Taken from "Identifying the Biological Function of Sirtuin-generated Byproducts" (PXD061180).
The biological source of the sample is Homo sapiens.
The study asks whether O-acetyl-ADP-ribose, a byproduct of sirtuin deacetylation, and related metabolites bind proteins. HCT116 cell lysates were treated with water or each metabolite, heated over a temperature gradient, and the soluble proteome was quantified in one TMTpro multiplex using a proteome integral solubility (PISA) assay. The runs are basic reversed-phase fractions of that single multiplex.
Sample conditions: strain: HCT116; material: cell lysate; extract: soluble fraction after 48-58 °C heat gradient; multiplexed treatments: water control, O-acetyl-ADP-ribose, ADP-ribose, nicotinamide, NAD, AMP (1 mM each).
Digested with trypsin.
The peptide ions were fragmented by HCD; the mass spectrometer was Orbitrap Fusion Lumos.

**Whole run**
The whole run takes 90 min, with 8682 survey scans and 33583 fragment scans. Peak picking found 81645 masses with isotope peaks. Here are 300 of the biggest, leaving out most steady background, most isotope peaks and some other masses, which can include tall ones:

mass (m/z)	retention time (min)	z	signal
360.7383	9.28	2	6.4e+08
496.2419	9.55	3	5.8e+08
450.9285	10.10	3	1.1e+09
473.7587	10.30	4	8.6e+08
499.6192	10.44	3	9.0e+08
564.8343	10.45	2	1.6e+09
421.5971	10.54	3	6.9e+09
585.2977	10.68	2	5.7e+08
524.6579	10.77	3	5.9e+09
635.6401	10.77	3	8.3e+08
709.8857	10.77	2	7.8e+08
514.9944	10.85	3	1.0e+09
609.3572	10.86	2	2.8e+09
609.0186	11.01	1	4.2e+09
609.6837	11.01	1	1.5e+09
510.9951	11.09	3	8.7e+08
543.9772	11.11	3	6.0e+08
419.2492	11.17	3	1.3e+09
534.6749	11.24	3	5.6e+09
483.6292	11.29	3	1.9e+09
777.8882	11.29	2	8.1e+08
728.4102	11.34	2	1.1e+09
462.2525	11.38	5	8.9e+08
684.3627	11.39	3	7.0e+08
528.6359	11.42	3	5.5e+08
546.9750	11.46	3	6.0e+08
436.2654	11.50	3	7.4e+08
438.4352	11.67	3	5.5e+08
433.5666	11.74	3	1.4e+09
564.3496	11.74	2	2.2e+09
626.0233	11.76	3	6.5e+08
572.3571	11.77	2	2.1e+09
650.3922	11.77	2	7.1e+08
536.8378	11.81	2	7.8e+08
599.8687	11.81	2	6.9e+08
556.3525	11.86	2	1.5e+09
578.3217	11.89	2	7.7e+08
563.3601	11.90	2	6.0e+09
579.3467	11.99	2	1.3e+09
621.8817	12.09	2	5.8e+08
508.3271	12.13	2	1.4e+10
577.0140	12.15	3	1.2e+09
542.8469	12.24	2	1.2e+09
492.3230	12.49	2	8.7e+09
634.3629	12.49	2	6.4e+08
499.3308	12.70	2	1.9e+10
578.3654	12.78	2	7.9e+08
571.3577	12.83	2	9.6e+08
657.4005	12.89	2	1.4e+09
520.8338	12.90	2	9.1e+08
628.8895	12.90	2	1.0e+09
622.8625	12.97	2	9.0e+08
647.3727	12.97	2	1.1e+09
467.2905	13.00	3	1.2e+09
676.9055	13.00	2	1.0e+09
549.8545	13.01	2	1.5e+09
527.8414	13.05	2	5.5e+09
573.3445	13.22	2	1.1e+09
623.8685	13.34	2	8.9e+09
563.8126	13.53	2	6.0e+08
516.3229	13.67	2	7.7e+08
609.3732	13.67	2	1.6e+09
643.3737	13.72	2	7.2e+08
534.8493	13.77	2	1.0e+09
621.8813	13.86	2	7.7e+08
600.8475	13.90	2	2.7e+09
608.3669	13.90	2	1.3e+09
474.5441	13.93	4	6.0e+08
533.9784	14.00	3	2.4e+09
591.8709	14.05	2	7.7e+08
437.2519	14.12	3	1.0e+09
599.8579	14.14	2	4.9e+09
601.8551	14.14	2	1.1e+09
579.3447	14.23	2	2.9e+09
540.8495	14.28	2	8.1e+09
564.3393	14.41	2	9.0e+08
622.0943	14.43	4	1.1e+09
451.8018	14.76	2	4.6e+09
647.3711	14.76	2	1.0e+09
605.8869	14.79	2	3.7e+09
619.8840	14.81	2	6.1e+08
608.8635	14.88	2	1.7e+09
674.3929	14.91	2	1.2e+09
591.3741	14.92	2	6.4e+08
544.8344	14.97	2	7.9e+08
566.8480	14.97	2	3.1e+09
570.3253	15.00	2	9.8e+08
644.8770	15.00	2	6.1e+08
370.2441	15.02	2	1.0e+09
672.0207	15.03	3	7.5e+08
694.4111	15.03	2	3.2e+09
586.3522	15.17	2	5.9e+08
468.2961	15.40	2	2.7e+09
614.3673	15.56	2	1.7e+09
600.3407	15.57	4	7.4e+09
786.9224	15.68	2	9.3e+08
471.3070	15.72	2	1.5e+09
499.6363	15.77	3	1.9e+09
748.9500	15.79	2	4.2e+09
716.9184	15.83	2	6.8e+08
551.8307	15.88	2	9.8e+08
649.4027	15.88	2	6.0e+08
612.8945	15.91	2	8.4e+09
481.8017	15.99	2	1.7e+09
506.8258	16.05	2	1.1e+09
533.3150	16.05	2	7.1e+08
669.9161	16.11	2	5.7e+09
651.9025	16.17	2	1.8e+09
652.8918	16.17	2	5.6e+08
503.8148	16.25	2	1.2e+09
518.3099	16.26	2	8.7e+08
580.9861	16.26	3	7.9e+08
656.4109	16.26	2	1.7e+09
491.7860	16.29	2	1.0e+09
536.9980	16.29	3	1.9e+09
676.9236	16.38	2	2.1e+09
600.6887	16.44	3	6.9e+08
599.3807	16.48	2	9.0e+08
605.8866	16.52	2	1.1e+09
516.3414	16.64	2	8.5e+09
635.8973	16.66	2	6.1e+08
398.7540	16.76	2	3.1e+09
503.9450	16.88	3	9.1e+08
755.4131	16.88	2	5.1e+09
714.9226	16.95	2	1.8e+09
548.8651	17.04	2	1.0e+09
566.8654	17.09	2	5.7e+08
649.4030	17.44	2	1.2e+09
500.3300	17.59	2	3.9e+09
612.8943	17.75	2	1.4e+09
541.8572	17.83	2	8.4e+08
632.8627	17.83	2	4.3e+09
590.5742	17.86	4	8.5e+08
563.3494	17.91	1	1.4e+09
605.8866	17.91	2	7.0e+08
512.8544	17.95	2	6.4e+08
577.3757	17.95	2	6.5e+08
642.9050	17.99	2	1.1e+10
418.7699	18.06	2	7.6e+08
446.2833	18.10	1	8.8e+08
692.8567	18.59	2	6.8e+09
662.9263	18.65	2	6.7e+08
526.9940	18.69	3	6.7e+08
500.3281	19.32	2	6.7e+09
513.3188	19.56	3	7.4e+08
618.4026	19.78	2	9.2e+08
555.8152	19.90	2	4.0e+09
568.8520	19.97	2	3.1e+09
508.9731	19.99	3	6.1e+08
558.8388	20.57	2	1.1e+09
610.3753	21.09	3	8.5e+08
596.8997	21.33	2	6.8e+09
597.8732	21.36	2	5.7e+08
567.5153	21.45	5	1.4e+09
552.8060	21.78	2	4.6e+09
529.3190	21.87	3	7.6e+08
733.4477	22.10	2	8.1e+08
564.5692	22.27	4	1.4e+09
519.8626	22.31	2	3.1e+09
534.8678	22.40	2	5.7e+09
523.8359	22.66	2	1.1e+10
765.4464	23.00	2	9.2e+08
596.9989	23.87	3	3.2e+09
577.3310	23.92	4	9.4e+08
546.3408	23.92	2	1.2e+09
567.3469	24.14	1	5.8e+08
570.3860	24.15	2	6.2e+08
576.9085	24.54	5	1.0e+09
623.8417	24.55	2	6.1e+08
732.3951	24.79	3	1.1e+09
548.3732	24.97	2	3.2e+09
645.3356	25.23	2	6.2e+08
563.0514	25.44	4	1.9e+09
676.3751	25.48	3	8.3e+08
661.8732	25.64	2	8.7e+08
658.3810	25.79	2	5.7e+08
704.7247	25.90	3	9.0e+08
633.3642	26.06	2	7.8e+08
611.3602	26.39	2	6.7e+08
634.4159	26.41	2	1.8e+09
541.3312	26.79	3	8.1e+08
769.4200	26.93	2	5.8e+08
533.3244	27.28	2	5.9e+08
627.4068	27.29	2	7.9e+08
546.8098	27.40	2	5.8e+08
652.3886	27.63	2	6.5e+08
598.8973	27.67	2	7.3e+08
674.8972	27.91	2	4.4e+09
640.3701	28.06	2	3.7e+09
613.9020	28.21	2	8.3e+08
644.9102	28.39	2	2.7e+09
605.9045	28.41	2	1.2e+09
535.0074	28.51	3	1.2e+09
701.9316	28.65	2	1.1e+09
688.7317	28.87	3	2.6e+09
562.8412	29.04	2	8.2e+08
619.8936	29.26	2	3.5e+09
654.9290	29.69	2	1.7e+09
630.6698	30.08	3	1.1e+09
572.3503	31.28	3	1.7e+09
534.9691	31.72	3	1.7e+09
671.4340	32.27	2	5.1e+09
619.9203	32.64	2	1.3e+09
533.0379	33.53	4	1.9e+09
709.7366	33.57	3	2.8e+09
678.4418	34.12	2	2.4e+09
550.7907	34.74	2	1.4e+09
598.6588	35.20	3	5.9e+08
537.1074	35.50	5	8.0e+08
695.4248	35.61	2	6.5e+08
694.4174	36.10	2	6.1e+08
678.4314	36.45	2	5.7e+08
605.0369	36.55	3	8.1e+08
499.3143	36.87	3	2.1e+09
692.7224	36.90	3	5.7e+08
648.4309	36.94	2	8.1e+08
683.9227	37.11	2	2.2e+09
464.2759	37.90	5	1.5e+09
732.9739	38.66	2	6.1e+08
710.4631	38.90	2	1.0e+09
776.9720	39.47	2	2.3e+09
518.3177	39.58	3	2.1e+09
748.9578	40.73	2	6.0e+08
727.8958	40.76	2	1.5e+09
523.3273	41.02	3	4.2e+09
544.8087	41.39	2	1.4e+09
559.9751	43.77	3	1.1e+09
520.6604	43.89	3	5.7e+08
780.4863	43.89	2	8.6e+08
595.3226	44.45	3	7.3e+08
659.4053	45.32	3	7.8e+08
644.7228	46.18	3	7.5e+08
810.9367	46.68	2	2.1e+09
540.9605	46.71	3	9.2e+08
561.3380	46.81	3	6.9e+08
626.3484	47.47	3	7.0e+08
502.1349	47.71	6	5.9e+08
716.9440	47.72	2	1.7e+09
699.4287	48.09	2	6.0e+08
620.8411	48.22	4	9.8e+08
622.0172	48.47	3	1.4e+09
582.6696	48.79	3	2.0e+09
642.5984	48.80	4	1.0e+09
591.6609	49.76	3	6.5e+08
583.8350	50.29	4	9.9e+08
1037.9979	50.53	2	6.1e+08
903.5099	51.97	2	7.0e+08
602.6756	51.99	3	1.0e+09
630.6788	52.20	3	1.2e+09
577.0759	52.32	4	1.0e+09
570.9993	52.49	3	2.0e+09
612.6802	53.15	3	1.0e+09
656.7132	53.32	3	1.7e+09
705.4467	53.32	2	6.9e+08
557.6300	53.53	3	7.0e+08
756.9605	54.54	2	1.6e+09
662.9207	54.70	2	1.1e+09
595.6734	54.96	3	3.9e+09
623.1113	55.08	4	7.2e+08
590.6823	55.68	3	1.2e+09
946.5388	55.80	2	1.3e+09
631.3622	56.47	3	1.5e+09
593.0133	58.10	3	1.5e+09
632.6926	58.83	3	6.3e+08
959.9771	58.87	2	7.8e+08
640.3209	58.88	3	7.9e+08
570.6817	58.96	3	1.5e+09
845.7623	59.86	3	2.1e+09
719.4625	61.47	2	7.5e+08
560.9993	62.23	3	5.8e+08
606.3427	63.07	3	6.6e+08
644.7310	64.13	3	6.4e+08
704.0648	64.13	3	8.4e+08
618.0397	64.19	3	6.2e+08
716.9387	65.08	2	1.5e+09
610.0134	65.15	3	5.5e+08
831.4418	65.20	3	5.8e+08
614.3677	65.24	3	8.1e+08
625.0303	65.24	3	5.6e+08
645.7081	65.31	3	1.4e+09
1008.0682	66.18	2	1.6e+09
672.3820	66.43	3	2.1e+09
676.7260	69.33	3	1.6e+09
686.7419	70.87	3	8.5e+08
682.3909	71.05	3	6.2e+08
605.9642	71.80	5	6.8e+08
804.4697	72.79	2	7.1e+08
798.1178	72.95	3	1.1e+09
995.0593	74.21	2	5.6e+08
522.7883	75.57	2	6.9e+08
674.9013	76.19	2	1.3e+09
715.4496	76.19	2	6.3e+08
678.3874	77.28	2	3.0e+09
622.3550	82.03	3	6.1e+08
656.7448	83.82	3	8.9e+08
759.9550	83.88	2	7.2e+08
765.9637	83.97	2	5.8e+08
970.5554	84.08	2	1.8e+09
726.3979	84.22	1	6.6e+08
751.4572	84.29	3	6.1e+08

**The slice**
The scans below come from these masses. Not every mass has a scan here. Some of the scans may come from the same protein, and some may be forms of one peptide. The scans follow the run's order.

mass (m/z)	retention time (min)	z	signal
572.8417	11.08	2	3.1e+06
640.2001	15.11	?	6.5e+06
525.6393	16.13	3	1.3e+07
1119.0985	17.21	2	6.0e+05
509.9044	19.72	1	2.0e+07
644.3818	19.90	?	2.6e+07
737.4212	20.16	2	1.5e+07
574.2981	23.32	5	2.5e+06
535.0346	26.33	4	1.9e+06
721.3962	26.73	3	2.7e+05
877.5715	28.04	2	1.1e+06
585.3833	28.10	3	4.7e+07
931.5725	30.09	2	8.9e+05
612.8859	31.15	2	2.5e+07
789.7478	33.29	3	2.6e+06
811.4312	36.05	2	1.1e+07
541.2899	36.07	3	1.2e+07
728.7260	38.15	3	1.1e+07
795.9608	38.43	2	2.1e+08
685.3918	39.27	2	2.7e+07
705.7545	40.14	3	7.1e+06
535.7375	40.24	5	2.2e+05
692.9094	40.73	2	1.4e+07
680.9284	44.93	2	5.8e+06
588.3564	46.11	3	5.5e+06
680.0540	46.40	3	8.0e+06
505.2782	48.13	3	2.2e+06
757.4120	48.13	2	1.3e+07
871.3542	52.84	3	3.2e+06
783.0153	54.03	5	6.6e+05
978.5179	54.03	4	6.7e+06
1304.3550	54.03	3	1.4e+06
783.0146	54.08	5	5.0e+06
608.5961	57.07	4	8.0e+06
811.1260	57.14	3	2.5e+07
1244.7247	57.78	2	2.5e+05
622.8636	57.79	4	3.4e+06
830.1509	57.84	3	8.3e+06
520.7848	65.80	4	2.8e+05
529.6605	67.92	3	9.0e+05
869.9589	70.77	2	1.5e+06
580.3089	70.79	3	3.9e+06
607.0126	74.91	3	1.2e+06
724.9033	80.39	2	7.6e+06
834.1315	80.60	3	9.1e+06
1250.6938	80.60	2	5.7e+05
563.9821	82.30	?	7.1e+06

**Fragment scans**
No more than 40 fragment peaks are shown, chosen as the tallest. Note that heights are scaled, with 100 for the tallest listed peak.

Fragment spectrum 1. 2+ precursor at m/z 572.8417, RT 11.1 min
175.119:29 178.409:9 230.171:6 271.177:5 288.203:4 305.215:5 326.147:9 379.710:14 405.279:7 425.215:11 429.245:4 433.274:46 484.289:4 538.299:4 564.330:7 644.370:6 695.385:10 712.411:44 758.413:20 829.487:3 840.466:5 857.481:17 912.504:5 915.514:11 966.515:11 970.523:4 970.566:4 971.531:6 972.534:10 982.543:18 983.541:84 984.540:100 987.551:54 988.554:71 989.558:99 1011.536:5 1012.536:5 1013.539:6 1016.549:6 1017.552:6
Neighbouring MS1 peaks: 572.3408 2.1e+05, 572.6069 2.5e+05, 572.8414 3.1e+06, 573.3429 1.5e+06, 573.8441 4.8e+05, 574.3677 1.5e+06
Fragment assignments: y(1) at 175.12; y(2)-NH3 at 271.18; y(2) at 288.20; intact tag at 305.22; int PNN at 326.15; a(1) at 405.28; int PNNV at 425.22; b(1) at 433.27; y(4)-NH3 at 484.29; int PNNVI at 538.30; parent-NH3²⁺ at 564.33; b(3) at 644.37; y(6)-NH3 at 695.39; y(6) at 712.41; b(4) at 758.41; a(5) at 829.49; b(5) at 857.48; b(6) at 970.57
Leading candidate: [TMTpro]-QPNNVIR
Match confidence: near certain
Other candidates: none found

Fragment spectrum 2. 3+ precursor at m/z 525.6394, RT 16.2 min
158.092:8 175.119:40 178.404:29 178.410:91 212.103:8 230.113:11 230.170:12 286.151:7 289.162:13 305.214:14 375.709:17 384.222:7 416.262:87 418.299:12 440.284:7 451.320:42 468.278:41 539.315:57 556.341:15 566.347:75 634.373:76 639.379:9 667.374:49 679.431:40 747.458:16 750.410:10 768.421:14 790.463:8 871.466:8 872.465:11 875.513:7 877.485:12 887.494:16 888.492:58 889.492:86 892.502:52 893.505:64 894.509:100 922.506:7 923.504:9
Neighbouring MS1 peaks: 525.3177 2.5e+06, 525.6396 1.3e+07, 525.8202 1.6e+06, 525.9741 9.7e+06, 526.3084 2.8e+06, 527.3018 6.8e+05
Fragment assignments: intact tag at 305.21; a(1) at 440.28; y(1) at 451.32; b(1) at 468.28; b(2) at 539.32; y(2) at 566.35; a(3) at 639.38; b(3) at 667.37; y(3) at 679.43; b(4)-H2O at 750.41; b(4) at 768.42; y(4)-NH3 at 790.46
Leading candidate: [TMTpro]-YAQTQLDK[TMTpro]
Match confidence: near certain
Other candidates: none found

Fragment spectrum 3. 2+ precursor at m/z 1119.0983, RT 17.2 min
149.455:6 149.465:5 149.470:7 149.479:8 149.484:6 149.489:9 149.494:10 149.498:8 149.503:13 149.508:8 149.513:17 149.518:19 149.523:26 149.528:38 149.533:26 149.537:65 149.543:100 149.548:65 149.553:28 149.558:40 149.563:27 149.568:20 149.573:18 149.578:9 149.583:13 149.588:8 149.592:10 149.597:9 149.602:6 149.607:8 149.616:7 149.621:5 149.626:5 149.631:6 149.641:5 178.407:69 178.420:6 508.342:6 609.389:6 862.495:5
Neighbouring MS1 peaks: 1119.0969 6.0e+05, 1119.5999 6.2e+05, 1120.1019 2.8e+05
Fragment assignments: y(2) at 508.34; y(3) at 609.39; b(6) at 862.50
Leading candidate: [TMTpro]-SLTGQASSTYAEQTGK[TMTpro]
Match confidence: toss-up
Other candidates: none found

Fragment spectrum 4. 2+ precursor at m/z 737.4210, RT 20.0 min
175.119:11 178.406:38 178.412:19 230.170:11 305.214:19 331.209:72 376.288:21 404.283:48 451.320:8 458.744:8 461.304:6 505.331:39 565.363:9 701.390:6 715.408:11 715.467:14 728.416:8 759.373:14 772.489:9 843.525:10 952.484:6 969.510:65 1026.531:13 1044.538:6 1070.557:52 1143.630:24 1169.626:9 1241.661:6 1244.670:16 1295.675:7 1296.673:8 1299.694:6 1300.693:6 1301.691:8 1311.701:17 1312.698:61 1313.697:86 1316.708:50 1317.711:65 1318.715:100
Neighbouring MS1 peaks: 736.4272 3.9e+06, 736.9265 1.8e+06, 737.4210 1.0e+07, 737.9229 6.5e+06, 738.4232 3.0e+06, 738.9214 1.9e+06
Fragment assignments: y(1) at 175.12; intact tag at 305.21; y(3) at 331.21; a(1) at 376.29; b(1) at 404.28; b(2) at 505.33; b(4) at 715.47; parent-H2O²⁺ at 728.42; y(8) at 759.37; b(5) at 772.49; b(6) at 843.53; y(10)-NH3 at 952.48; y(10) at 969.51; y(11) at 1070.56; b(9) at 1143.63
Leading candidate: [TMTpro]-VTPLGAGQDVGR
Match confidence: near certain
Other candidates: none found

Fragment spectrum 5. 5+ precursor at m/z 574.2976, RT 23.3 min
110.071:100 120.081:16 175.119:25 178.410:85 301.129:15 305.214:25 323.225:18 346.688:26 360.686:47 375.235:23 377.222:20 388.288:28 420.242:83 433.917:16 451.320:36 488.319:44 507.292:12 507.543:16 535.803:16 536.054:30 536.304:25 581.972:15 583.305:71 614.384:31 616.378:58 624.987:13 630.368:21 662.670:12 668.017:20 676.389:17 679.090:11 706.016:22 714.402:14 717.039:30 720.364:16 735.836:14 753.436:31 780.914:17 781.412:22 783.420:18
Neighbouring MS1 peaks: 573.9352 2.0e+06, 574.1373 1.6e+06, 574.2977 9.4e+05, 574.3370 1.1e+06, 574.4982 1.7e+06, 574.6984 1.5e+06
Fragment assignments: H immonium at 110.07; F immonium at 120.08; y(1) at 175.12; int YH at 301.13; intact tag at 305.21; b(3)²⁺ at 360.69; y(3) at 375.24; y(6)²⁺ at 377.22; b(1) at 420.24; b(5)³⁺ at 433.92; y(4) at 488.32; b(2) at 583.31; y(5) at 616.38; b(11)³⁺ at 662.67; b(3) at 720.36; y(6) at 753.44
Leading candidate: [TMTpro]-DYHFK[TMTpro]VDNDENEHQLSLR
Match confidence: near certain
Other candidates: none found

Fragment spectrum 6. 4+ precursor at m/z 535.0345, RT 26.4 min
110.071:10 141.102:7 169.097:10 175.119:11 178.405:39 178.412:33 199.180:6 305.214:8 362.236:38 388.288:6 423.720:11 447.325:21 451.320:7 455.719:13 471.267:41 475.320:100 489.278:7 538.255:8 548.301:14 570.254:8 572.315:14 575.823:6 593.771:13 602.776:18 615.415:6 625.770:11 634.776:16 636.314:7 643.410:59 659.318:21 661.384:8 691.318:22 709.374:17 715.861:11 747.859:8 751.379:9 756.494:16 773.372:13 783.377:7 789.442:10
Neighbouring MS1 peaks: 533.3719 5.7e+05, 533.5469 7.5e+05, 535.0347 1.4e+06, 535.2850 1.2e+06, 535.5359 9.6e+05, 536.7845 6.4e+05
Fragment assignments: H immonium at 110.07; int PA-CO at 141.10; int PA at 169.10; y(1) at 175.12; intact tag at 305.21; b(1) at 362.24; y(7)-CH4SO²⁺ at 423.72; a(2) at 447.33; y(7)²⁺ at 455.72; y(4)-H2O at 471.27; b(2) at 475.32; y(4) at 489.28; y(9)-CH4SO²⁺ at 538.26; y(9)²⁺ at 570.25; y(5)-CH4SO at 572.32; y(10)-CH4SO²⁺ at 602.78; a(4) at 615.42; y(10)-H2O²⁺ at 625.77; y(10)²⁺ at 634.78; y(5) at 636.31; b(4) at 643.41; y(11)-CH4SO²⁺ at 659.32; y(11)²⁺ at 691.32; y(6)-CH4SO at 709.37; y(12)-CH4SO²⁺ at 715.86; y(12)²⁺ at 747.86; y(13)-CH4SO²⁺ at 751.38; b(5) at 756.49; y(6) at 773.37; y(13)²⁺ at 783.38
Leading candidate: [TMTpro]-GIPALIENDHHM[Oxidation]NSIR
Match confidence: near certain
Other candidates: none found

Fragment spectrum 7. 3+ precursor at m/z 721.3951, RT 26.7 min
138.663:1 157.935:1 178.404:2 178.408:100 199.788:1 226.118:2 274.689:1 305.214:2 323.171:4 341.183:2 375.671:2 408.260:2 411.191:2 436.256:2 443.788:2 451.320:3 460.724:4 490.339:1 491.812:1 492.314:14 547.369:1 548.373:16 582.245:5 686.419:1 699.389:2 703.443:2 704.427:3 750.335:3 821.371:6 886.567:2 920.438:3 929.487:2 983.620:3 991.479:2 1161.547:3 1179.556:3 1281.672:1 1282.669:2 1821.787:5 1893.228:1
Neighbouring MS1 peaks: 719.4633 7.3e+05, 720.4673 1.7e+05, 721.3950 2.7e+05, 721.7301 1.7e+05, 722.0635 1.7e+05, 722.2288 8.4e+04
Fragment assignments: int PGA at 226.12; y(2)²⁺ at 274.69; intact tag at 305.21; int PPGA at 323.17; b(8)²⁺ at 375.67; b(9)²⁺ at 411.19; int PPGAI at 436.26; y(6)²⁺ at 443.79; y(1) at 451.32; b(10)²⁺ at 460.72; y(7)²⁺ at 492.31; y(2) at 548.37; b(6) at 582.25; b(8) at 750.34; b(9) at 821.37; y(6) at 886.57; b(10) at 920.44; y(7) at 983.62; b(11) at 991.48; b(13)-H2O at 1161.55; b(13) at 1179.56
Leading candidate: HGGVC[Carbamidomethyl]APAAVATSPPGAIPK[TMTpro]
Match confidence: very likely
Other candidates: none found

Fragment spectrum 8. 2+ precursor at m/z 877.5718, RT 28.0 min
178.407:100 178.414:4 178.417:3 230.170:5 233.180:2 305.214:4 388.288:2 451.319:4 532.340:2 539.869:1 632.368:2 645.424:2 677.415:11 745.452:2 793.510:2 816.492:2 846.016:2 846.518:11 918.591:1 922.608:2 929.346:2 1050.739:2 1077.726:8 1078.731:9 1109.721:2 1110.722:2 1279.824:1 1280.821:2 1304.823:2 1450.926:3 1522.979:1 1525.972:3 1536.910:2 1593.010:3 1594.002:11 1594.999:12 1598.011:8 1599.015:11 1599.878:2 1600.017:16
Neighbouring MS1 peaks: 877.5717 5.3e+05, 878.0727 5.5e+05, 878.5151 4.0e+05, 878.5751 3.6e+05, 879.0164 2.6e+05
Fragment assignments: intact tag at 305.21; y(1) at 451.32; b(3) at 532.34; b(4) at 645.42; y(3) at 677.42; b(5) at 1077.73; b(5) M+1 at 1078.73; y(4) at 1109.72; y(4) M+1 at 1110.72; y(6) at 1279.82
Leading candidate: [TMTpro]-GLGLK[TMTpro]PEK[TMTpro]
Match confidence: very likely
Other candidates: none found
Another precursor seems to contribute: [TMTpro]-AQGAIAM[Oxidation]ASIAK[TMTpro] (2+), giving b(4) at 632.37; b(5) at 745.45; y(5) at 793.51; b(6) at 816.49

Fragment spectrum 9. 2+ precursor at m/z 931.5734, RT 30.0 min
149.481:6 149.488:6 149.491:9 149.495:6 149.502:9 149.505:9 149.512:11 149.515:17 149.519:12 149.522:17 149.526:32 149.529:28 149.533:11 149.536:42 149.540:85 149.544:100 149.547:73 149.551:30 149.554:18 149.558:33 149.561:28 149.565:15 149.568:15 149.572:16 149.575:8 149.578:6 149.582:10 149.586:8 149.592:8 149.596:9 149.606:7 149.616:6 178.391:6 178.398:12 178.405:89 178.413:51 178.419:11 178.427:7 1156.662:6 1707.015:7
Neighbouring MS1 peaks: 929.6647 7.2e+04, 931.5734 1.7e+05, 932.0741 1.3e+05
Fragment assignments: b(9) at 1156.66
Leading candidate: [TMTpro]-AVTGTHTLALAAK[TMTpro]
Match confidence: toss-up
Other candidates: none found

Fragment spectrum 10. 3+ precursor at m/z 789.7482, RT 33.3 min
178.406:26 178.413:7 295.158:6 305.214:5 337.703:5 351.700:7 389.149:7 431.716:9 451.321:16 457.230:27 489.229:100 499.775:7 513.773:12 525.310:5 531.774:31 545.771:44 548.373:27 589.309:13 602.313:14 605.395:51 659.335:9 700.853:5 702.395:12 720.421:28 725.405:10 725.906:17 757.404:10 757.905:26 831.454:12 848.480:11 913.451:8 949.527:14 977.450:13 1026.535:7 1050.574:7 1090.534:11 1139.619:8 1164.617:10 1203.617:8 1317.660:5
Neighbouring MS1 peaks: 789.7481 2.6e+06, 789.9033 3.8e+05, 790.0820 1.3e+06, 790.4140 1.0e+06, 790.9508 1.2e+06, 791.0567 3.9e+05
Fragment assignments: b(2)²⁺ at 295.16; intact tag at 305.21; b(3)²⁺ at 351.70; int IC[Carbamidomethyl]D at 389.15; b(4)²⁺ at 431.72; y(1) at 451.32; b(5)²⁺ at 489.23; b(2)-CH4SO at 525.31; b(6)²⁺ at 545.77; y(2) at 548.37; b(2) at 589.31; b(7)²⁺ at 602.31; y(3) at 605.40; b(8)²⁺ at 659.34; b(9)-H2O²⁺ at 700.85; b(3) at 702.40; y(4) at 720.42; y(5)-NH3 at 831.45; y(5) at 848.48; b(5)-CH4SO at 913.45; y(6) at 949.53; b(5) at 977.45; b(6)-CH4SO at 1026.54; y(7) at 1050.57; b(6) at 1090.53; b(7)-CH4SO at 1139.62; y(8) at 1164.62; b(7) at 1203.62; b(8) at 1317.66
Leading candidate: [TMTpro]-M[Oxidation]HIC[Carbamidomethyl]DIINTTQDGPK[TMTpro]
Match confidence: near certain
Other candidates: none found

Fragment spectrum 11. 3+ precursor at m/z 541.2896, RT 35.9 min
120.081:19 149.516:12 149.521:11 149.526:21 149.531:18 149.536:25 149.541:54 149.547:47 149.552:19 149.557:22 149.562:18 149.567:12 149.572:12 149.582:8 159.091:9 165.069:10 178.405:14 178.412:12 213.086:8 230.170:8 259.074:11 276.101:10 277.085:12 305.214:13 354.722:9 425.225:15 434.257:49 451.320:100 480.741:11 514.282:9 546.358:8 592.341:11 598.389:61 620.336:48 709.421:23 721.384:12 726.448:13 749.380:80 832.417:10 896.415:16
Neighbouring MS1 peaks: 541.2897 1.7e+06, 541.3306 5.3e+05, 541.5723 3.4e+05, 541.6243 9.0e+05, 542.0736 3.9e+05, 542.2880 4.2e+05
Fragment assignments: F immonium at 120.08; W immonium at 159.09; int EM[Oxidation]-H2O at 259.07; int M[Oxidation]Q at 276.10; int EM[Oxidation] at 277.09; intact tag at 305.21; b(1) at 434.26; y(1) at 451.32; a(2) at 592.34; y(2) at 598.39; b(2) at 620.34; y(3)-NH3 at 709.42; a(3) at 721.38; y(3) at 726.45; b(3) at 749.38; b(4)-CH4SO at 832.42; b(4) at 896.42
Leading candidate: [TMTpro]-EWEM[Oxidation]QFK[TMTpro]
Match confidence: near certain
Other candidates: none found

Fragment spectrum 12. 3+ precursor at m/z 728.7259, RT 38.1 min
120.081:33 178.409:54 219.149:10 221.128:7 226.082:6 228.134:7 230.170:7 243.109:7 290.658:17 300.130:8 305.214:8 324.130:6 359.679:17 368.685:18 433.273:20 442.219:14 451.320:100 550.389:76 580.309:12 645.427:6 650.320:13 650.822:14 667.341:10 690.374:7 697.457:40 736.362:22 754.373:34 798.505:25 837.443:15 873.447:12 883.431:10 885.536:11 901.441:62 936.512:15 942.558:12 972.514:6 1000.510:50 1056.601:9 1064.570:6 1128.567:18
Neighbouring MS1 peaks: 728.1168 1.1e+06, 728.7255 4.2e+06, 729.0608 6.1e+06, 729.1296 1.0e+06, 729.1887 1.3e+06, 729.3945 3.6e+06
Fragment assignments: F immonium at 120.08; int VQ at 228.13; int QN at 243.11; int QNG at 300.13; intact tag at 305.21; b(1) at 433.27; y(1) at 451.32; y(2) at 550.39; b(2) at 580.31; b(3)-NH3 at 650.32; b(3) at 667.34; b(4)-CH4SO at 690.37; y(3) at 697.46; b(4)-H2O at 736.36; b(4) at 754.37; y(4) at 798.51; b(5)-CH4SO at 837.44; a(5) at 873.45; b(5)-H2O at 883.43; y(5) at 885.54; b(5) at 901.44; b(6)-CH4SO at 936.51; y(6) at 942.56; a(6) at 972.51; b(6) at 1000.51; y(7) at 1056.60; b(7)-CH4SO at 1064.57; b(7) at 1128.57
Leading candidate: [TMTpro]-QM[Oxidation]SSFVQNGSTFVK[TMTpro]
Match confidence: near certain
Other candidates: none found

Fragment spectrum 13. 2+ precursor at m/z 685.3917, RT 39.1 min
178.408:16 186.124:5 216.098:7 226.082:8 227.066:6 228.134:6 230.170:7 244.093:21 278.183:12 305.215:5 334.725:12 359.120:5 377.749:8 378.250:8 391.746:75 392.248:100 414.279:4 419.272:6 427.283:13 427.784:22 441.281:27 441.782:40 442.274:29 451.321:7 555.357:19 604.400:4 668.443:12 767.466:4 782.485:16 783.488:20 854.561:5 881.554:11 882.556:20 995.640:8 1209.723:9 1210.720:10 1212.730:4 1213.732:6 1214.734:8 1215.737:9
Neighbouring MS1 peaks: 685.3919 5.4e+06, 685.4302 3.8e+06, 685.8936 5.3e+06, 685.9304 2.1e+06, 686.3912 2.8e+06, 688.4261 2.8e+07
Fragment assignments: y(2)-H2O at 244.09; intact tag at 305.22; y(3)-NH3 at 359.12; b(4)²⁺ at 391.75; a(1) at 414.28; b(5)²⁺ at 441.28; b(1) at 442.27; b(2) at 555.36; b(3) at 668.44; b(4) at 782.49; b(5) at 881.55
Leading candidate: [TMTpro]-HLLNVINEN
Match confidence: very likely
Other candidates: none found

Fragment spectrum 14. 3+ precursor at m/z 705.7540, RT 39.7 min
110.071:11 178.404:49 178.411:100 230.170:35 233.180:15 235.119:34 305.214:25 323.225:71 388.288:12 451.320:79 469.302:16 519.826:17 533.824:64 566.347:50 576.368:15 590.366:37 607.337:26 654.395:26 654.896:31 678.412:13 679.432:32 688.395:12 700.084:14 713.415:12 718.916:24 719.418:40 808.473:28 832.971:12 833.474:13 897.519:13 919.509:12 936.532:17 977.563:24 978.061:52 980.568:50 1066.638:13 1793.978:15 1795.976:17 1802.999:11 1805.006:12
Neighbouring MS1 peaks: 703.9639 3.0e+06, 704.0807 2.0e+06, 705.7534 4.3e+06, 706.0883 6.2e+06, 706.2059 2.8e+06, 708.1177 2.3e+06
Fragment assignments: intact tag at 305.21; y(1) at 451.32; b(3)²⁺ at 469.30; b(4)²⁺ at 533.82; b(5)²⁺ at 590.37; y(3) at 679.43; parent-NH3³⁺ at 700.08; b(7)²⁺ at 718.92; b(7)²⁺ M+1 at 719.42; b(9)²⁺ at 832.97; b(9)²⁺ M+1 at 833.47; y(5)-NH3 at 919.51; y(5) at 936.53; b(4) at 1066.64
Leading candidate: [TMTpro]-K[TMTpro]AEELEQDIK[TMTpro]
Match confidence: toss-up
Other candidates: [TMTpro]-K[TMTpro]AEEELQDIK[TMTpro] (long shot)

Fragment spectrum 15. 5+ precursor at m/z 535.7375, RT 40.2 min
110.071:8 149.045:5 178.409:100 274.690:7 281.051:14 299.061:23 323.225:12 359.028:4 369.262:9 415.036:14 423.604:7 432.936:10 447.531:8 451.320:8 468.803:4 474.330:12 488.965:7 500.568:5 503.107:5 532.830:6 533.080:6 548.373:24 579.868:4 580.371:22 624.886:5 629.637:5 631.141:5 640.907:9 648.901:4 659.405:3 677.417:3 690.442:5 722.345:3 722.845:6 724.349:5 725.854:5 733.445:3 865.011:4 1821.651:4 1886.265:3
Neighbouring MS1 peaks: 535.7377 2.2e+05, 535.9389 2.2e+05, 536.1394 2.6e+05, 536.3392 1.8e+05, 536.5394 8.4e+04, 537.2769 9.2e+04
Fragment assignments: no assignments
Leading candidate: unknown

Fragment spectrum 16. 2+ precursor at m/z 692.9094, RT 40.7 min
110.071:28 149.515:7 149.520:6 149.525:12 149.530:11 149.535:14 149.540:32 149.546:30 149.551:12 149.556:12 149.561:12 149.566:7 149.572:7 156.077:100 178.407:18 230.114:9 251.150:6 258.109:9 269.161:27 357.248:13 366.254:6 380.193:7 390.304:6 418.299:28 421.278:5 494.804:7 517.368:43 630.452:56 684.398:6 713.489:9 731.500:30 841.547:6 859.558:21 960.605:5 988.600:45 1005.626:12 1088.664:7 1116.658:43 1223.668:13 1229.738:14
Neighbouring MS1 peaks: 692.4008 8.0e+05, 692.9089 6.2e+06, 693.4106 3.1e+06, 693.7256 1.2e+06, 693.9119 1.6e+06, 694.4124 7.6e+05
Fragment assignments: H immonium at 110.07; y(1) at 156.08; int TQ at 230.11; y(2)-H2O at 251.15; int QE at 258.11; y(2) at 269.16; y(3)-NH3 at 380.19; a(1) at 390.30; b(1) at 418.30; b(2) at 517.37; b(3) at 630.45; parent-NH3²⁺ at 684.40; b(4)-H2O at 713.49; b(4) at 731.50; b(5)-H2O at 841.55; b(5) at 859.56; a(6) at 960.61; b(6) at 988.60; a(7) at 1088.66; b(7) at 1116.66; b(8) at 1229.74
Leading candidate: [TMTpro]-LVLTQEQLH
Match confidence: near certain
Other candidates: none found

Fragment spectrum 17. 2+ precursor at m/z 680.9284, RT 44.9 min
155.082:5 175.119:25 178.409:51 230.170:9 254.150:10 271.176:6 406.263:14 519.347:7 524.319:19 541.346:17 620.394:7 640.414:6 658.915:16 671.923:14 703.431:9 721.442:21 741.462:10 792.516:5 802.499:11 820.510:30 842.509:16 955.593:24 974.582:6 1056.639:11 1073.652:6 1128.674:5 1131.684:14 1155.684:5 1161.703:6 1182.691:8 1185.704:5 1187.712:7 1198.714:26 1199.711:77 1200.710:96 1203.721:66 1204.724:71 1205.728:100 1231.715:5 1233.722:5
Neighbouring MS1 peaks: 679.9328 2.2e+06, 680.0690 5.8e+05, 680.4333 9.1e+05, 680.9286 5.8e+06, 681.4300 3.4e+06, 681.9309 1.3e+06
Fragment assignments: y(1) at 175.12; int VPG at 254.15; y(5)²⁺ at 271.18; b(1) at 406.26; b(2) at 519.35; y(5)-NH3 at 524.32; y(5) at 541.35; b(3) at 620.39; y(6) at 640.41; parent-H2O²⁺ at 671.92; b(4)-H2O at 703.43; b(4) at 721.44; y(7) at 741.46; a(5) at 792.52; b(5)-H2O at 802.50; b(5) at 820.51; y(8) at 842.51; y(9) at 955.59; b(7) at 974.58; b(8) at 1073.65
Leading candidate: [TMTpro]-TLTTVPGVIR
Match confidence: near certain
Other candidates: none found

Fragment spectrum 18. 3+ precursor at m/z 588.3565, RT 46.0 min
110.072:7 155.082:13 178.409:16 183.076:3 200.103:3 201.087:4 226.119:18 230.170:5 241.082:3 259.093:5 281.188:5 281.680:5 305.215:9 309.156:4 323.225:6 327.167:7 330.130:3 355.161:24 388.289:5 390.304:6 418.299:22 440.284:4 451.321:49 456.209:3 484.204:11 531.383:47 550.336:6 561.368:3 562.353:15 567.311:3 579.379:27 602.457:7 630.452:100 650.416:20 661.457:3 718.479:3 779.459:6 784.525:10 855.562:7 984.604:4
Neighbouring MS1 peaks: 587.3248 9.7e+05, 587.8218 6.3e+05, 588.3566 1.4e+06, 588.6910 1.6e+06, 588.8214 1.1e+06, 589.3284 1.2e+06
Fragment assignments: int PG at 155.08; int AE-H2O at 183.08; int AQ at 200.10; int AE at 201.09; int PGA at 226.12; int EE-H2O at 241.08; int EE at 259.09; y(2)-NH3²⁺ at 281.68; intact tag at 305.22; int AEE at 330.13; int PGAE at 355.16; a(1) at 390.30; b(1) at 418.30; y(1) at 451.32; int PGAEE at 484.20; b(2) at 531.38; y(2)-H2O at 561.37; y(2)-NH3 at 562.35; y(8)²⁺ at 567.31; y(2) at 579.38; a(3) at 602.46; b(3) at 630.45; y(3) at 650.42; y(4) at 779.46; b(5) at 784.53; b(6) at 855.56; b(7) at 984.60
Leading candidate: [TMTpro]-ILVPGAEEAQK[TMTpro]
Match confidence: near certain
Other candidates: none found

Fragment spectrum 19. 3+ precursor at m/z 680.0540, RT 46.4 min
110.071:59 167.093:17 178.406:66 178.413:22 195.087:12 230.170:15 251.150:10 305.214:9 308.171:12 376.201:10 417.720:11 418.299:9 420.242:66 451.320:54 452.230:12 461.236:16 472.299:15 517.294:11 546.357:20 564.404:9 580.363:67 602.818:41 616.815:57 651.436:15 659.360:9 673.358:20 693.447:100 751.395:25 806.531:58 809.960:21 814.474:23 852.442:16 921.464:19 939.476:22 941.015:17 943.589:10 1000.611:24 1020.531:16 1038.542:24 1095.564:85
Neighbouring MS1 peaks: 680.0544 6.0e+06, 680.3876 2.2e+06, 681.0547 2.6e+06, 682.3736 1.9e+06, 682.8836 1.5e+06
Fragment assignments: H immonium at 110.07; int GH-CO at 167.09; int GH at 195.09; int HL at 251.15; intact tag at 305.21; int GHL at 308.17; b(1) at 420.24; y(1) at 451.32; y(5)²⁺ at 472.30; b(2) at 517.29; y(2) at 580.36; b(9)²⁺ at 616.82; b(10)²⁺ at 673.36; y(3) at 693.45; b(4) at 751.40; y(4) at 806.53; y(12)²⁺ at 809.96; b(5) at 852.44; b(6)-H2O at 921.46; b(6) at 939.48; y(5) at 943.59; y(6) at 1000.61; b(7)-H2O at 1020.53; b(7) at 1038.54; b(8) at 1095.56
Leading candidate: [TMTpro]-DPYATSVGHLIEK[TMTpro]
Match confidence: near certain
Other candidates: none found

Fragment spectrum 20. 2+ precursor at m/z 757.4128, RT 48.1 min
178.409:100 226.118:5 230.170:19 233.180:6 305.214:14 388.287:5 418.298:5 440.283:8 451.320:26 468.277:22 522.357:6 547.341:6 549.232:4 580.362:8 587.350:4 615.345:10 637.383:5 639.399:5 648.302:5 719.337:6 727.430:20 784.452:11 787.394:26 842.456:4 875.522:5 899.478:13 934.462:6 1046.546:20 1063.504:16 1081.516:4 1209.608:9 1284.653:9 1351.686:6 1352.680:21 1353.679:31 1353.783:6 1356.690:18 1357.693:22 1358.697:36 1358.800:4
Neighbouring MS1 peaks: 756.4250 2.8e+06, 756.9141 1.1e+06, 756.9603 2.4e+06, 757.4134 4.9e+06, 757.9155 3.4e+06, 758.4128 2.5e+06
Fragment assignments: intact tag at 305.21; a(1) at 440.28; y(1) at 451.32; b(1) at 468.28; y(2) at 580.36; a(2) at 587.35; b(2) at 615.35; y(3) at 727.43; b(4) at 787.39; y(4) at 842.46; y(5) at 899.48; b(5) at 934.46; y(6) at 1046.55; b(6) at 1063.50
Leading candidate: [TMTpro]-YFGDFEK[TMTpro]
Match confidence: near certain
Other candidates: none found

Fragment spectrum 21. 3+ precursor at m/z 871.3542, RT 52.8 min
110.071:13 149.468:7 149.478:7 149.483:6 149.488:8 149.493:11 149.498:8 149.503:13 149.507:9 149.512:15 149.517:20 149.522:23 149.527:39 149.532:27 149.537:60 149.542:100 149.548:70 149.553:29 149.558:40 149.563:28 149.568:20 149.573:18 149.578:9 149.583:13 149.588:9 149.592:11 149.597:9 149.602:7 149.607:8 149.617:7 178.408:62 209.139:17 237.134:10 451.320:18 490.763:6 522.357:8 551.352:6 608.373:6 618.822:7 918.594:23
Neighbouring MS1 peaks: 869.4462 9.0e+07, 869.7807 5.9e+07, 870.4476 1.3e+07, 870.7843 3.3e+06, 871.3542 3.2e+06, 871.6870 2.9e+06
Fragment assignments: no assignments
Leading candidate: none found

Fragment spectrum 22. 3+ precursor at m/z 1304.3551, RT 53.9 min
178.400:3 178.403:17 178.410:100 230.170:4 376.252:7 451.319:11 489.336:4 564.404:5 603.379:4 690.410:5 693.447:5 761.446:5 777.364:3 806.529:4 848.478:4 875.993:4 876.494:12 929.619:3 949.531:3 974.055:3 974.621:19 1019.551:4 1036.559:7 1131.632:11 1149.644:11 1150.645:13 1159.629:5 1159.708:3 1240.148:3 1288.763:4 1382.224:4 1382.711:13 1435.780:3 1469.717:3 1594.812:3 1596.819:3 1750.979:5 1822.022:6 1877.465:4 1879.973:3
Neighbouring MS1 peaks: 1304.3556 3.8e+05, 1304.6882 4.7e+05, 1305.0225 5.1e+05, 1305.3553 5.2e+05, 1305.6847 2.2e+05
Fragment assignments: b(1) at 376.25; y(1) at 451.32; b(2) at 489.34; y(2) at 564.40; b(3) at 603.38; b(4) at 690.41; y(3) at 693.45; b(5) at 761.45; y(4) at 806.53; b(6) at 848.48; y(13)²⁺ at 875.99; b(7) at 949.53; y(15)²⁺ at 974.06; y(6) at 974.62; b(8) at 1036.56; b(9)-H2O at 1131.63; b(9) at 1149.64; b(9) M+1 at 1150.65; y(8) at 1159.71; b(13) at 1594.81; y(13) at 1750.98
Leading candidate: [TMTpro]-ALNSASTSLPTSC[Carbamidomethyl]PGSEPVPTHQQGQPALELK[TMTpro]
Match confidence: near certain
Other candidates: none found

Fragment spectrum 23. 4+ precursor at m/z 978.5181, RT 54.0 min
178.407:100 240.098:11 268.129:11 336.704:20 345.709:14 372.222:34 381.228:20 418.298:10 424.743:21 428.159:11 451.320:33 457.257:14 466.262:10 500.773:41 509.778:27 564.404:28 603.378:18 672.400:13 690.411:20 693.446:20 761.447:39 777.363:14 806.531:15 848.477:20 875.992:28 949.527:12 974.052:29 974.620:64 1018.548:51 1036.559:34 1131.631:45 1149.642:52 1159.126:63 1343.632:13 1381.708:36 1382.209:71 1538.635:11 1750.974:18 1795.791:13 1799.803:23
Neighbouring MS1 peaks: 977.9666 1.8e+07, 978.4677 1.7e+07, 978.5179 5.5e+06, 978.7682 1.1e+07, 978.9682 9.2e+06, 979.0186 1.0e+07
The same neutral mass as scan 22, in a different charge state and at about the same time. Recurring here: scan 22's y(1), y(2), y(3), y(4), y(6), y(13), y(13)²⁺ and y(15)²⁺.
Fragment assignments: y(1) at 451.32; y(2) at 564.40; b(3) at 603.38; b(4)-H2O at 672.40; b(4) at 690.41; y(3) at 693.45; b(5) at 761.45; y(4) at 806.53; b(6) at 848.48; y(13)²⁺ at 875.99; b(7) at 949.53; y(15)²⁺ at 974.05; y(6) at 974.62; b(8)-H2O at 1018.55; b(8) at 1036.56; b(9)-H2O at 1131.63; b(9) at 1149.64; y(19)²⁺ at 1159.13; y(23)²⁺ at 1381.71; y(23)²⁺ M+1 at 1382.21; y(13) at 1750.97
Leading candidate: [TMTpro]-ALNSASTSLPTSC[Carbamidomethyl]PGSEPVPTHQQGQPALELK[TMTpro]
Match confidence: very likely
Other candidates: none found

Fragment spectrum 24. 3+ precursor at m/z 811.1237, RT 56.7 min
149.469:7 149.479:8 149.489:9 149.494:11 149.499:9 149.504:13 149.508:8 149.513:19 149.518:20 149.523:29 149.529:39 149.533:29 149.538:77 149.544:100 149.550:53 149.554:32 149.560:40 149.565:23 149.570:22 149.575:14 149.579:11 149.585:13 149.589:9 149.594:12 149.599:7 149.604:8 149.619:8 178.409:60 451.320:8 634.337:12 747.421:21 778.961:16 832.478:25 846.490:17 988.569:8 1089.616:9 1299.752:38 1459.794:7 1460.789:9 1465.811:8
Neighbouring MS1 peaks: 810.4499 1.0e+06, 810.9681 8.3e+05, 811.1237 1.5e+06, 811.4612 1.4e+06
Fragment assignments: b(3) at 634.34; b(4) at 747.42; y(7) at 832.48; b(5) at 846.49; y(9) at 988.57; y(10) at 1089.62; y(12) at 1299.75
Leading candidate: [TMTpro]-AEELVNTAPLTGVPQHVPVR
Match confidence: very likely
Other candidates: none found

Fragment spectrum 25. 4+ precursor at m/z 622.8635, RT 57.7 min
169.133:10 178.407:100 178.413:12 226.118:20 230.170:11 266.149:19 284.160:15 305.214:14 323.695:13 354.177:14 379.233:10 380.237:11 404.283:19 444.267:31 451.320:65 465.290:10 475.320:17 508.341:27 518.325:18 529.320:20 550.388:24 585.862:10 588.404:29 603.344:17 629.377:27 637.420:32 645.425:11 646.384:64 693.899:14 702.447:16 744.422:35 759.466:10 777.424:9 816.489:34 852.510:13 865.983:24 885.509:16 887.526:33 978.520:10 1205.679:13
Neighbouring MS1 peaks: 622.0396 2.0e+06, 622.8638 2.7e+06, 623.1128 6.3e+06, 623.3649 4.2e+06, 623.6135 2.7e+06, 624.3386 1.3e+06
Fragment assignments: int PVS-H2O at 266.15; int PVS at 284.16; intact tag at 305.21; int PQQ at 354.18; y(1) at 451.32; b(2) at 475.32; y(2) at 550.39; b(3) at 588.40; y(8)²⁺ at 603.34; y(3) at 637.42; b(4) at 645.43; b(5) at 702.45; y(11)-NH3²⁺ at 744.42; b(6) at 816.49; y(5) at 852.51; b(7) at 887.53; y(8) at 1205.68
Leading candidate: [TMTpro]-LGLGGNAPVSIPQQSQSVK[TMTpro]
Match confidence: near certain
Other candidates: none found

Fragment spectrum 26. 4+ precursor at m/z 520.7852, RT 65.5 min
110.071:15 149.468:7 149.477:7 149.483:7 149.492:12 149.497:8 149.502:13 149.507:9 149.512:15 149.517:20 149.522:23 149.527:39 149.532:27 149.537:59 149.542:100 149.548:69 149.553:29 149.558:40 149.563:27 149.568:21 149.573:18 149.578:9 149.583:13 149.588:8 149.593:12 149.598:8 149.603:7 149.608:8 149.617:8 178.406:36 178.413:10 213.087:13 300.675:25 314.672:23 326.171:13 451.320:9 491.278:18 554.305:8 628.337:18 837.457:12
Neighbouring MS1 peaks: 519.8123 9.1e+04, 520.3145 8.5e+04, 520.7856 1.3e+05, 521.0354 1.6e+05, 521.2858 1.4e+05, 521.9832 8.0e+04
Fragment assignments: H immonium at 110.07; b(3)²⁺ at 314.67; b(2) at 491.28; y(4) at 554.31; b(3) at 628.34; y(7)-CH4SO at 837.46
Leading candidate: [TMTpro]-EGHLPDLLSM[Oxidation]IHIER
Match confidence: toss-up
Other candidates: none found

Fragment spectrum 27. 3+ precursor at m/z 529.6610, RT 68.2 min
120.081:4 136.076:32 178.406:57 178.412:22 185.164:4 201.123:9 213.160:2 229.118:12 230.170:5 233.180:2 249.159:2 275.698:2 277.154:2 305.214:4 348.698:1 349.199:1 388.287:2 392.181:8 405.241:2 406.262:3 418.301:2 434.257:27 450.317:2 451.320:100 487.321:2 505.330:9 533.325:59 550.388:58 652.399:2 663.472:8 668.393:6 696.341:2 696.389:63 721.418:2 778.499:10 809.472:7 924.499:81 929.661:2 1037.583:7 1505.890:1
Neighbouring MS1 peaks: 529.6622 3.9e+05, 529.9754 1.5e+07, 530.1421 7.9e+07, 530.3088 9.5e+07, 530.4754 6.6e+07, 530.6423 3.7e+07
Fragment assignments: Y immonium at 136.08; int LV-CO at 185.16; int LD-CO at 201.12; int LV at 213.16; int LD at 229.12; int YL-CO at 249.16; y(2)²⁺ at 275.70; int YL at 277.15; intact tag at 305.21; int YLD at 392.18; a(1) at 406.26; b(1) at 434.26; y(1) at 451.32; a(2) at 505.33; b(2) at 533.33; y(2) at 550.39; y(3) at 663.47; a(3) at 668.39; b(3) at 696.39; y(4) at 778.50; b(4) at 809.47; b(5) at 924.50; b(6) at 1037.58
Leading candidate: [TMTpro]-EVYLDLVK[TMTpro]
Match confidence: near certain
Other candidates: none found

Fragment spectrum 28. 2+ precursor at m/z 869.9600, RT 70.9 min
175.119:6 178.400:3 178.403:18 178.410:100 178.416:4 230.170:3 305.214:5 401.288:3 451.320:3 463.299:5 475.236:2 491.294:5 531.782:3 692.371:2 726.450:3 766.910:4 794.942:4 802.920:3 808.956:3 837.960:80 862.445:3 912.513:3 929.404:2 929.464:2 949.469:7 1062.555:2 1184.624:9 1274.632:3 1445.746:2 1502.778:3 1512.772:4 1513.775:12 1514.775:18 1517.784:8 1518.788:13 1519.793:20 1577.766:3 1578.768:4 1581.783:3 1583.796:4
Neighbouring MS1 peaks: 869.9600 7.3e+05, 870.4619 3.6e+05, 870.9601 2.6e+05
Fragment assignments: y(1) at 175.12; intact tag at 305.21; y(3) at 401.29; a(1) at 463.30; b(1) at 491.29; b(3) at 692.37; y(6)-CH4SO at 726.45; parent-CH4SO²⁺ at 837.96; y(8)-CH4SO at 912.51; b(6) at 949.47; b(7) at 1062.56; y(11)-CH4SO at 1184.62; b(9)-CH4SO at 1274.63
Leading candidate: [TMTpro]-WSNAGELM[Oxidation]ELIR
Match confidence: very likely
Other candidates: none found

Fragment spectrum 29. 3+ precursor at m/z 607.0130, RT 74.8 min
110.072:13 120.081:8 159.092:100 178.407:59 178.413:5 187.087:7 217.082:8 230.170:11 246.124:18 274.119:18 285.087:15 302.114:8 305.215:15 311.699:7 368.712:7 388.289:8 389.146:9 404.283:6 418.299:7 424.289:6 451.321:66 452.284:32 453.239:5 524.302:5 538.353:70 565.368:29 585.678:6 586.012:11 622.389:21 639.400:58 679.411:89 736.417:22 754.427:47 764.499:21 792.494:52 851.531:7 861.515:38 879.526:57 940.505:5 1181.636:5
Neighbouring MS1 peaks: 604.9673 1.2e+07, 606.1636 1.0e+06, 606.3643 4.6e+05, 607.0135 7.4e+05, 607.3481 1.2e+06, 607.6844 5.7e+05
Fragment assignments: F immonium at 120.08; W immonium at 159.09; int DT at 217.08; int SW-CO at 246.12; int SW at 274.12; int WD at 302.11; intact tag at 305.22; y(4)-H2O²⁺ at 368.71; int SWD at 389.15; a(1) at 424.29; y(1) at 451.32; b(1) at 452.28; y(2) at 538.35; b(2) at 565.37; b(3) at 622.39; y(3) at 639.40; b(4) at 679.41; y(4)-H2O at 736.42; y(4) at 754.43; a(5) at 764.50; b(5) at 792.49; a(6) at 851.53; b(6)-H2O at 861.52; b(6) at 879.53; y(5) at 940.51
Leading candidate: [TMTpro]-FIGGLSWDTSK[TMTpro]
Match confidence: near certain
Other candidates: none found

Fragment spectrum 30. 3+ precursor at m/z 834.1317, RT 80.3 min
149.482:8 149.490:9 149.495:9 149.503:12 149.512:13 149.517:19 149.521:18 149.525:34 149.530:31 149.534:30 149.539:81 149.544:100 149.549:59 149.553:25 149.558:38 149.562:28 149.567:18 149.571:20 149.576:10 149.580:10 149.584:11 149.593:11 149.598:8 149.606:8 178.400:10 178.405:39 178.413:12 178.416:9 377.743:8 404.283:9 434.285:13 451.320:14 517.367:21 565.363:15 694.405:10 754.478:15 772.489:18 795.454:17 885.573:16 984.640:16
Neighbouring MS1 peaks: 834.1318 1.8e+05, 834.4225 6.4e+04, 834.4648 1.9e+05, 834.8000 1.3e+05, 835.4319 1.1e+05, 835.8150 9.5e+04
Fragment assignments: b(1) at 404.28; y(1) at 451.32; b(2) at 517.37; y(2) at 565.36; y(3) at 694.41; b(5)-H2O at 754.48; b(5) at 772.49; y(4) at 795.45; b(6) at 885.57; b(7) at 984.64
Leading candidate: [TMTpro]-VLPASLVISDDYQTENK[TMTpro]
Match confidence: near certain
Other candidates: none found

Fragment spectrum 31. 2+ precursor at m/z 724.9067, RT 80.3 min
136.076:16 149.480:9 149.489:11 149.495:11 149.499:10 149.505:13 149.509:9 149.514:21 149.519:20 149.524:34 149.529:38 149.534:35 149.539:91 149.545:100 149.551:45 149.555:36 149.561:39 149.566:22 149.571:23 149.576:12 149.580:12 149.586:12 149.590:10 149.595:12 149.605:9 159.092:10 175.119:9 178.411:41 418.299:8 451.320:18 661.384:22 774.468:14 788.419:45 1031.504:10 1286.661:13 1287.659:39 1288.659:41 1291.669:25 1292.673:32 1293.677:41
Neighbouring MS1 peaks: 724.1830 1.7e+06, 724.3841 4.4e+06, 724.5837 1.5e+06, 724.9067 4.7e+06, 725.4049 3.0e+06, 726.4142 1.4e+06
Fragment assignments: W immonium at 159.09; y(1) at 175.12; b(1) at 418.30; b(3) at 661.38; b(4) at 774.47; y(5) at 788.42; y(7) at 1031.50
Leading candidate: [TMTpro]-IQDLWQWR
Match confidence: long shot
Other candidates: none found

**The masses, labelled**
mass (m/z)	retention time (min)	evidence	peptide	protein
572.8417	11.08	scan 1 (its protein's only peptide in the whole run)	[TMTpro]-QPNNVIR	SZRD1 (rests on one peptide)
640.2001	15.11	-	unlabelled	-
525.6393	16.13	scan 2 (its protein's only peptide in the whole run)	[TMTpro]-YAQTQLDK[TMTpro]	BECN1 (rests on one peptide)
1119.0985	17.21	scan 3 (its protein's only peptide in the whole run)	[TMTpro]-SLTGQASSTYAEQTGK[TMTpro] (uncertain)	ACAD10, if the peptide is right (rests on one peptide)
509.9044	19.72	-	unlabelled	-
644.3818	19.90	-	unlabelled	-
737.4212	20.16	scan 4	[TMTpro]-VTPLGAGQDVGR	INTS11
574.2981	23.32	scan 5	[TMTpro]-DYHFK[TMTpro]VDNDENEHQLSLR	NPM1
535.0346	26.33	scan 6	[TMTpro]-GIPALIENDHHM[Oxidation]NSIR	AGL
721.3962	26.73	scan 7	HGGVC[Carbamidomethyl]APAAVATSPPGAIPK[TMTpro]	TACC3
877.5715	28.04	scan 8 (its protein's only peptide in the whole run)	[TMTpro]-GLGLK[TMTpro]PEK[TMTpro]	LPCAT1 (rests on one peptide)
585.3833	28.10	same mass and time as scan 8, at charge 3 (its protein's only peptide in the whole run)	[TMTpro]-GLGLK[TMTpro]PEK[TMTpro]	LPCAT1 (rests on one peptide)
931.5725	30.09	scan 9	[TMTpro]-AVTGTHTLALAAK[TMTpro] (uncertain)	EIF2B2, if the peptide is right
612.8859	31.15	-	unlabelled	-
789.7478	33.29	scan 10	[TMTpro]-M[Oxidation]HIC[Carbamidomethyl]DIINTTQDGPK[TMTpro]	TOM1L1
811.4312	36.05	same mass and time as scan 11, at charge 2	[TMTpro]-EWEM[Oxidation]QFK[TMTpro]	PGRMC2
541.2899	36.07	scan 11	[TMTpro]-EWEM[Oxidation]QFK[TMTpro]	PGRMC2
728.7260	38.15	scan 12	[TMTpro]-QM[Oxidation]SSFVQNGSTFVK[TMTpro]	AGL
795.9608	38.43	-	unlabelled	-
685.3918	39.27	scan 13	[TMTpro]-HLLNVINEN	METAP2
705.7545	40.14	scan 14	[TMTpro]-K[TMTpro]AEELEQDIK[TMTpro] (only a guess)	-
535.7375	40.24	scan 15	unlabelled	-
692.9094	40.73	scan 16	[TMTpro]-LVLTQEQLH	DCTN1
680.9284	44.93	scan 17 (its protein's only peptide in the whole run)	[TMTpro]-TLTTVPGVIR	DRG1 (rests on one peptide)
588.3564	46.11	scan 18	[TMTpro]-ILVPGAEEAQK[TMTpro]	OS9
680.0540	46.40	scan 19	[TMTpro]-DPYATSVGHLIEK[TMTpro]	TOM1L1
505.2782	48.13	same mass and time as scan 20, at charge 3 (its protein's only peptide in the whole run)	[TMTpro]-YFGDFEK[TMTpro]	POLB (rests on one peptide)
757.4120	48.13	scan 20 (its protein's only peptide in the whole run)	[TMTpro]-YFGDFEK[TMTpro]	POLB (rests on one peptide)
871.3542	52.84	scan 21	unlabelled	-
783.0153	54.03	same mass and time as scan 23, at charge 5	[TMTpro]-ALNSASTSLPTSC[Carbamidomethyl]PGSEPVPTHQQGQPALELK[TMTpro]	TACC3
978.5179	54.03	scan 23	[TMTpro]-ALNSASTSLPTSC[Carbamidomethyl]PGSEPVPTHQQGQPALELK[TMTpro]	TACC3
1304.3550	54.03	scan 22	[TMTpro]-ALNSASTSLPTSC[Carbamidomethyl]PGSEPVPTHQQGQPALELK[TMTpro]	TACC3
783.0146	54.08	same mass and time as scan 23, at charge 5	[TMTpro]-ALNSASTSLPTSC[Carbamidomethyl]PGSEPVPTHQQGQPALELK[TMTpro]	TACC3
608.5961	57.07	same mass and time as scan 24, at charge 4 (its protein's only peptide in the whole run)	[TMTpro]-AEELVNTAPLTGVPQHVPVR	TMEM132A (rests on one peptide)
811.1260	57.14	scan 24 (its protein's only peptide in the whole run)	[TMTpro]-AEELVNTAPLTGVPQHVPVR	TMEM132A (rests on one peptide)
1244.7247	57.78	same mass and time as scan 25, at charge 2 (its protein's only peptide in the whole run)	[TMTpro]-LGLGGNAPVSIPQQSQSVK[TMTpro]	ADNP (rests on one peptide)
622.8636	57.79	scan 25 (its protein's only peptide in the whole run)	[TMTpro]-LGLGGNAPVSIPQQSQSVK[TMTpro]	ADNP (rests on one peptide)
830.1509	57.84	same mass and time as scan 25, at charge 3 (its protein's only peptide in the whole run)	[TMTpro]-LGLGGNAPVSIPQQSQSVK[TMTpro]	ADNP (rests on one peptide)
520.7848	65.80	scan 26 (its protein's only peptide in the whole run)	[TMTpro]-EGHLPDLLSM[Oxidation]IHIER (uncertain)	SLC7A6, if the peptide is right (rests on one peptide)
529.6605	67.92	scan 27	[TMTpro]-EVYLDLVK[TMTpro]	TOM1L1
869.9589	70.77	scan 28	[TMTpro]-WSNAGELM[Oxidation]ELIR	EIF2B2
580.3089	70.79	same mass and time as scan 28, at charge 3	[TMTpro]-WSNAGELM[Oxidation]ELIR	EIF2B2
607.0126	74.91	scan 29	[TMTpro]-FIGGLSWDTSK[TMTpro]	HNRNPDL
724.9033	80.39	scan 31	[TMTpro]-IQDLWQWR (only a guess)	NPM1, if the peptide is right
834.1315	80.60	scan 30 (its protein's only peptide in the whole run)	[TMTpro]-VLPASLVISDDYQTENK[TMTpro]	TTI2 (rests on one peptide)
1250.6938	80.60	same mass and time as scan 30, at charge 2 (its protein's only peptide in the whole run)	[TMTpro]-VLPASLVISDDYQTENK[TMTpro]	TTI2 (rests on one peptide)
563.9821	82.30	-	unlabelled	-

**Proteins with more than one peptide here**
- Scans 6 and 12: 2 peptides of Glycogen debranching enzyme (AGL, P35573). These scans cover residues 270-285 and 1025-1038 of its 1532 residues.
- Scans 7, 22 and 23: 2 peptides of Transforming acidic coiled-coil-containing protein 3 (TACC3, Q9Y6A5). These scans cover residues 238-257 and 490-521 of its 838 residues.
- Scans 10, 19 and 27: 3 peptides of TOM1-like protein 1 (TOM1L1, O75674). These scans cover residues 9-21, 36-50 and 141-148 of its 476 residues.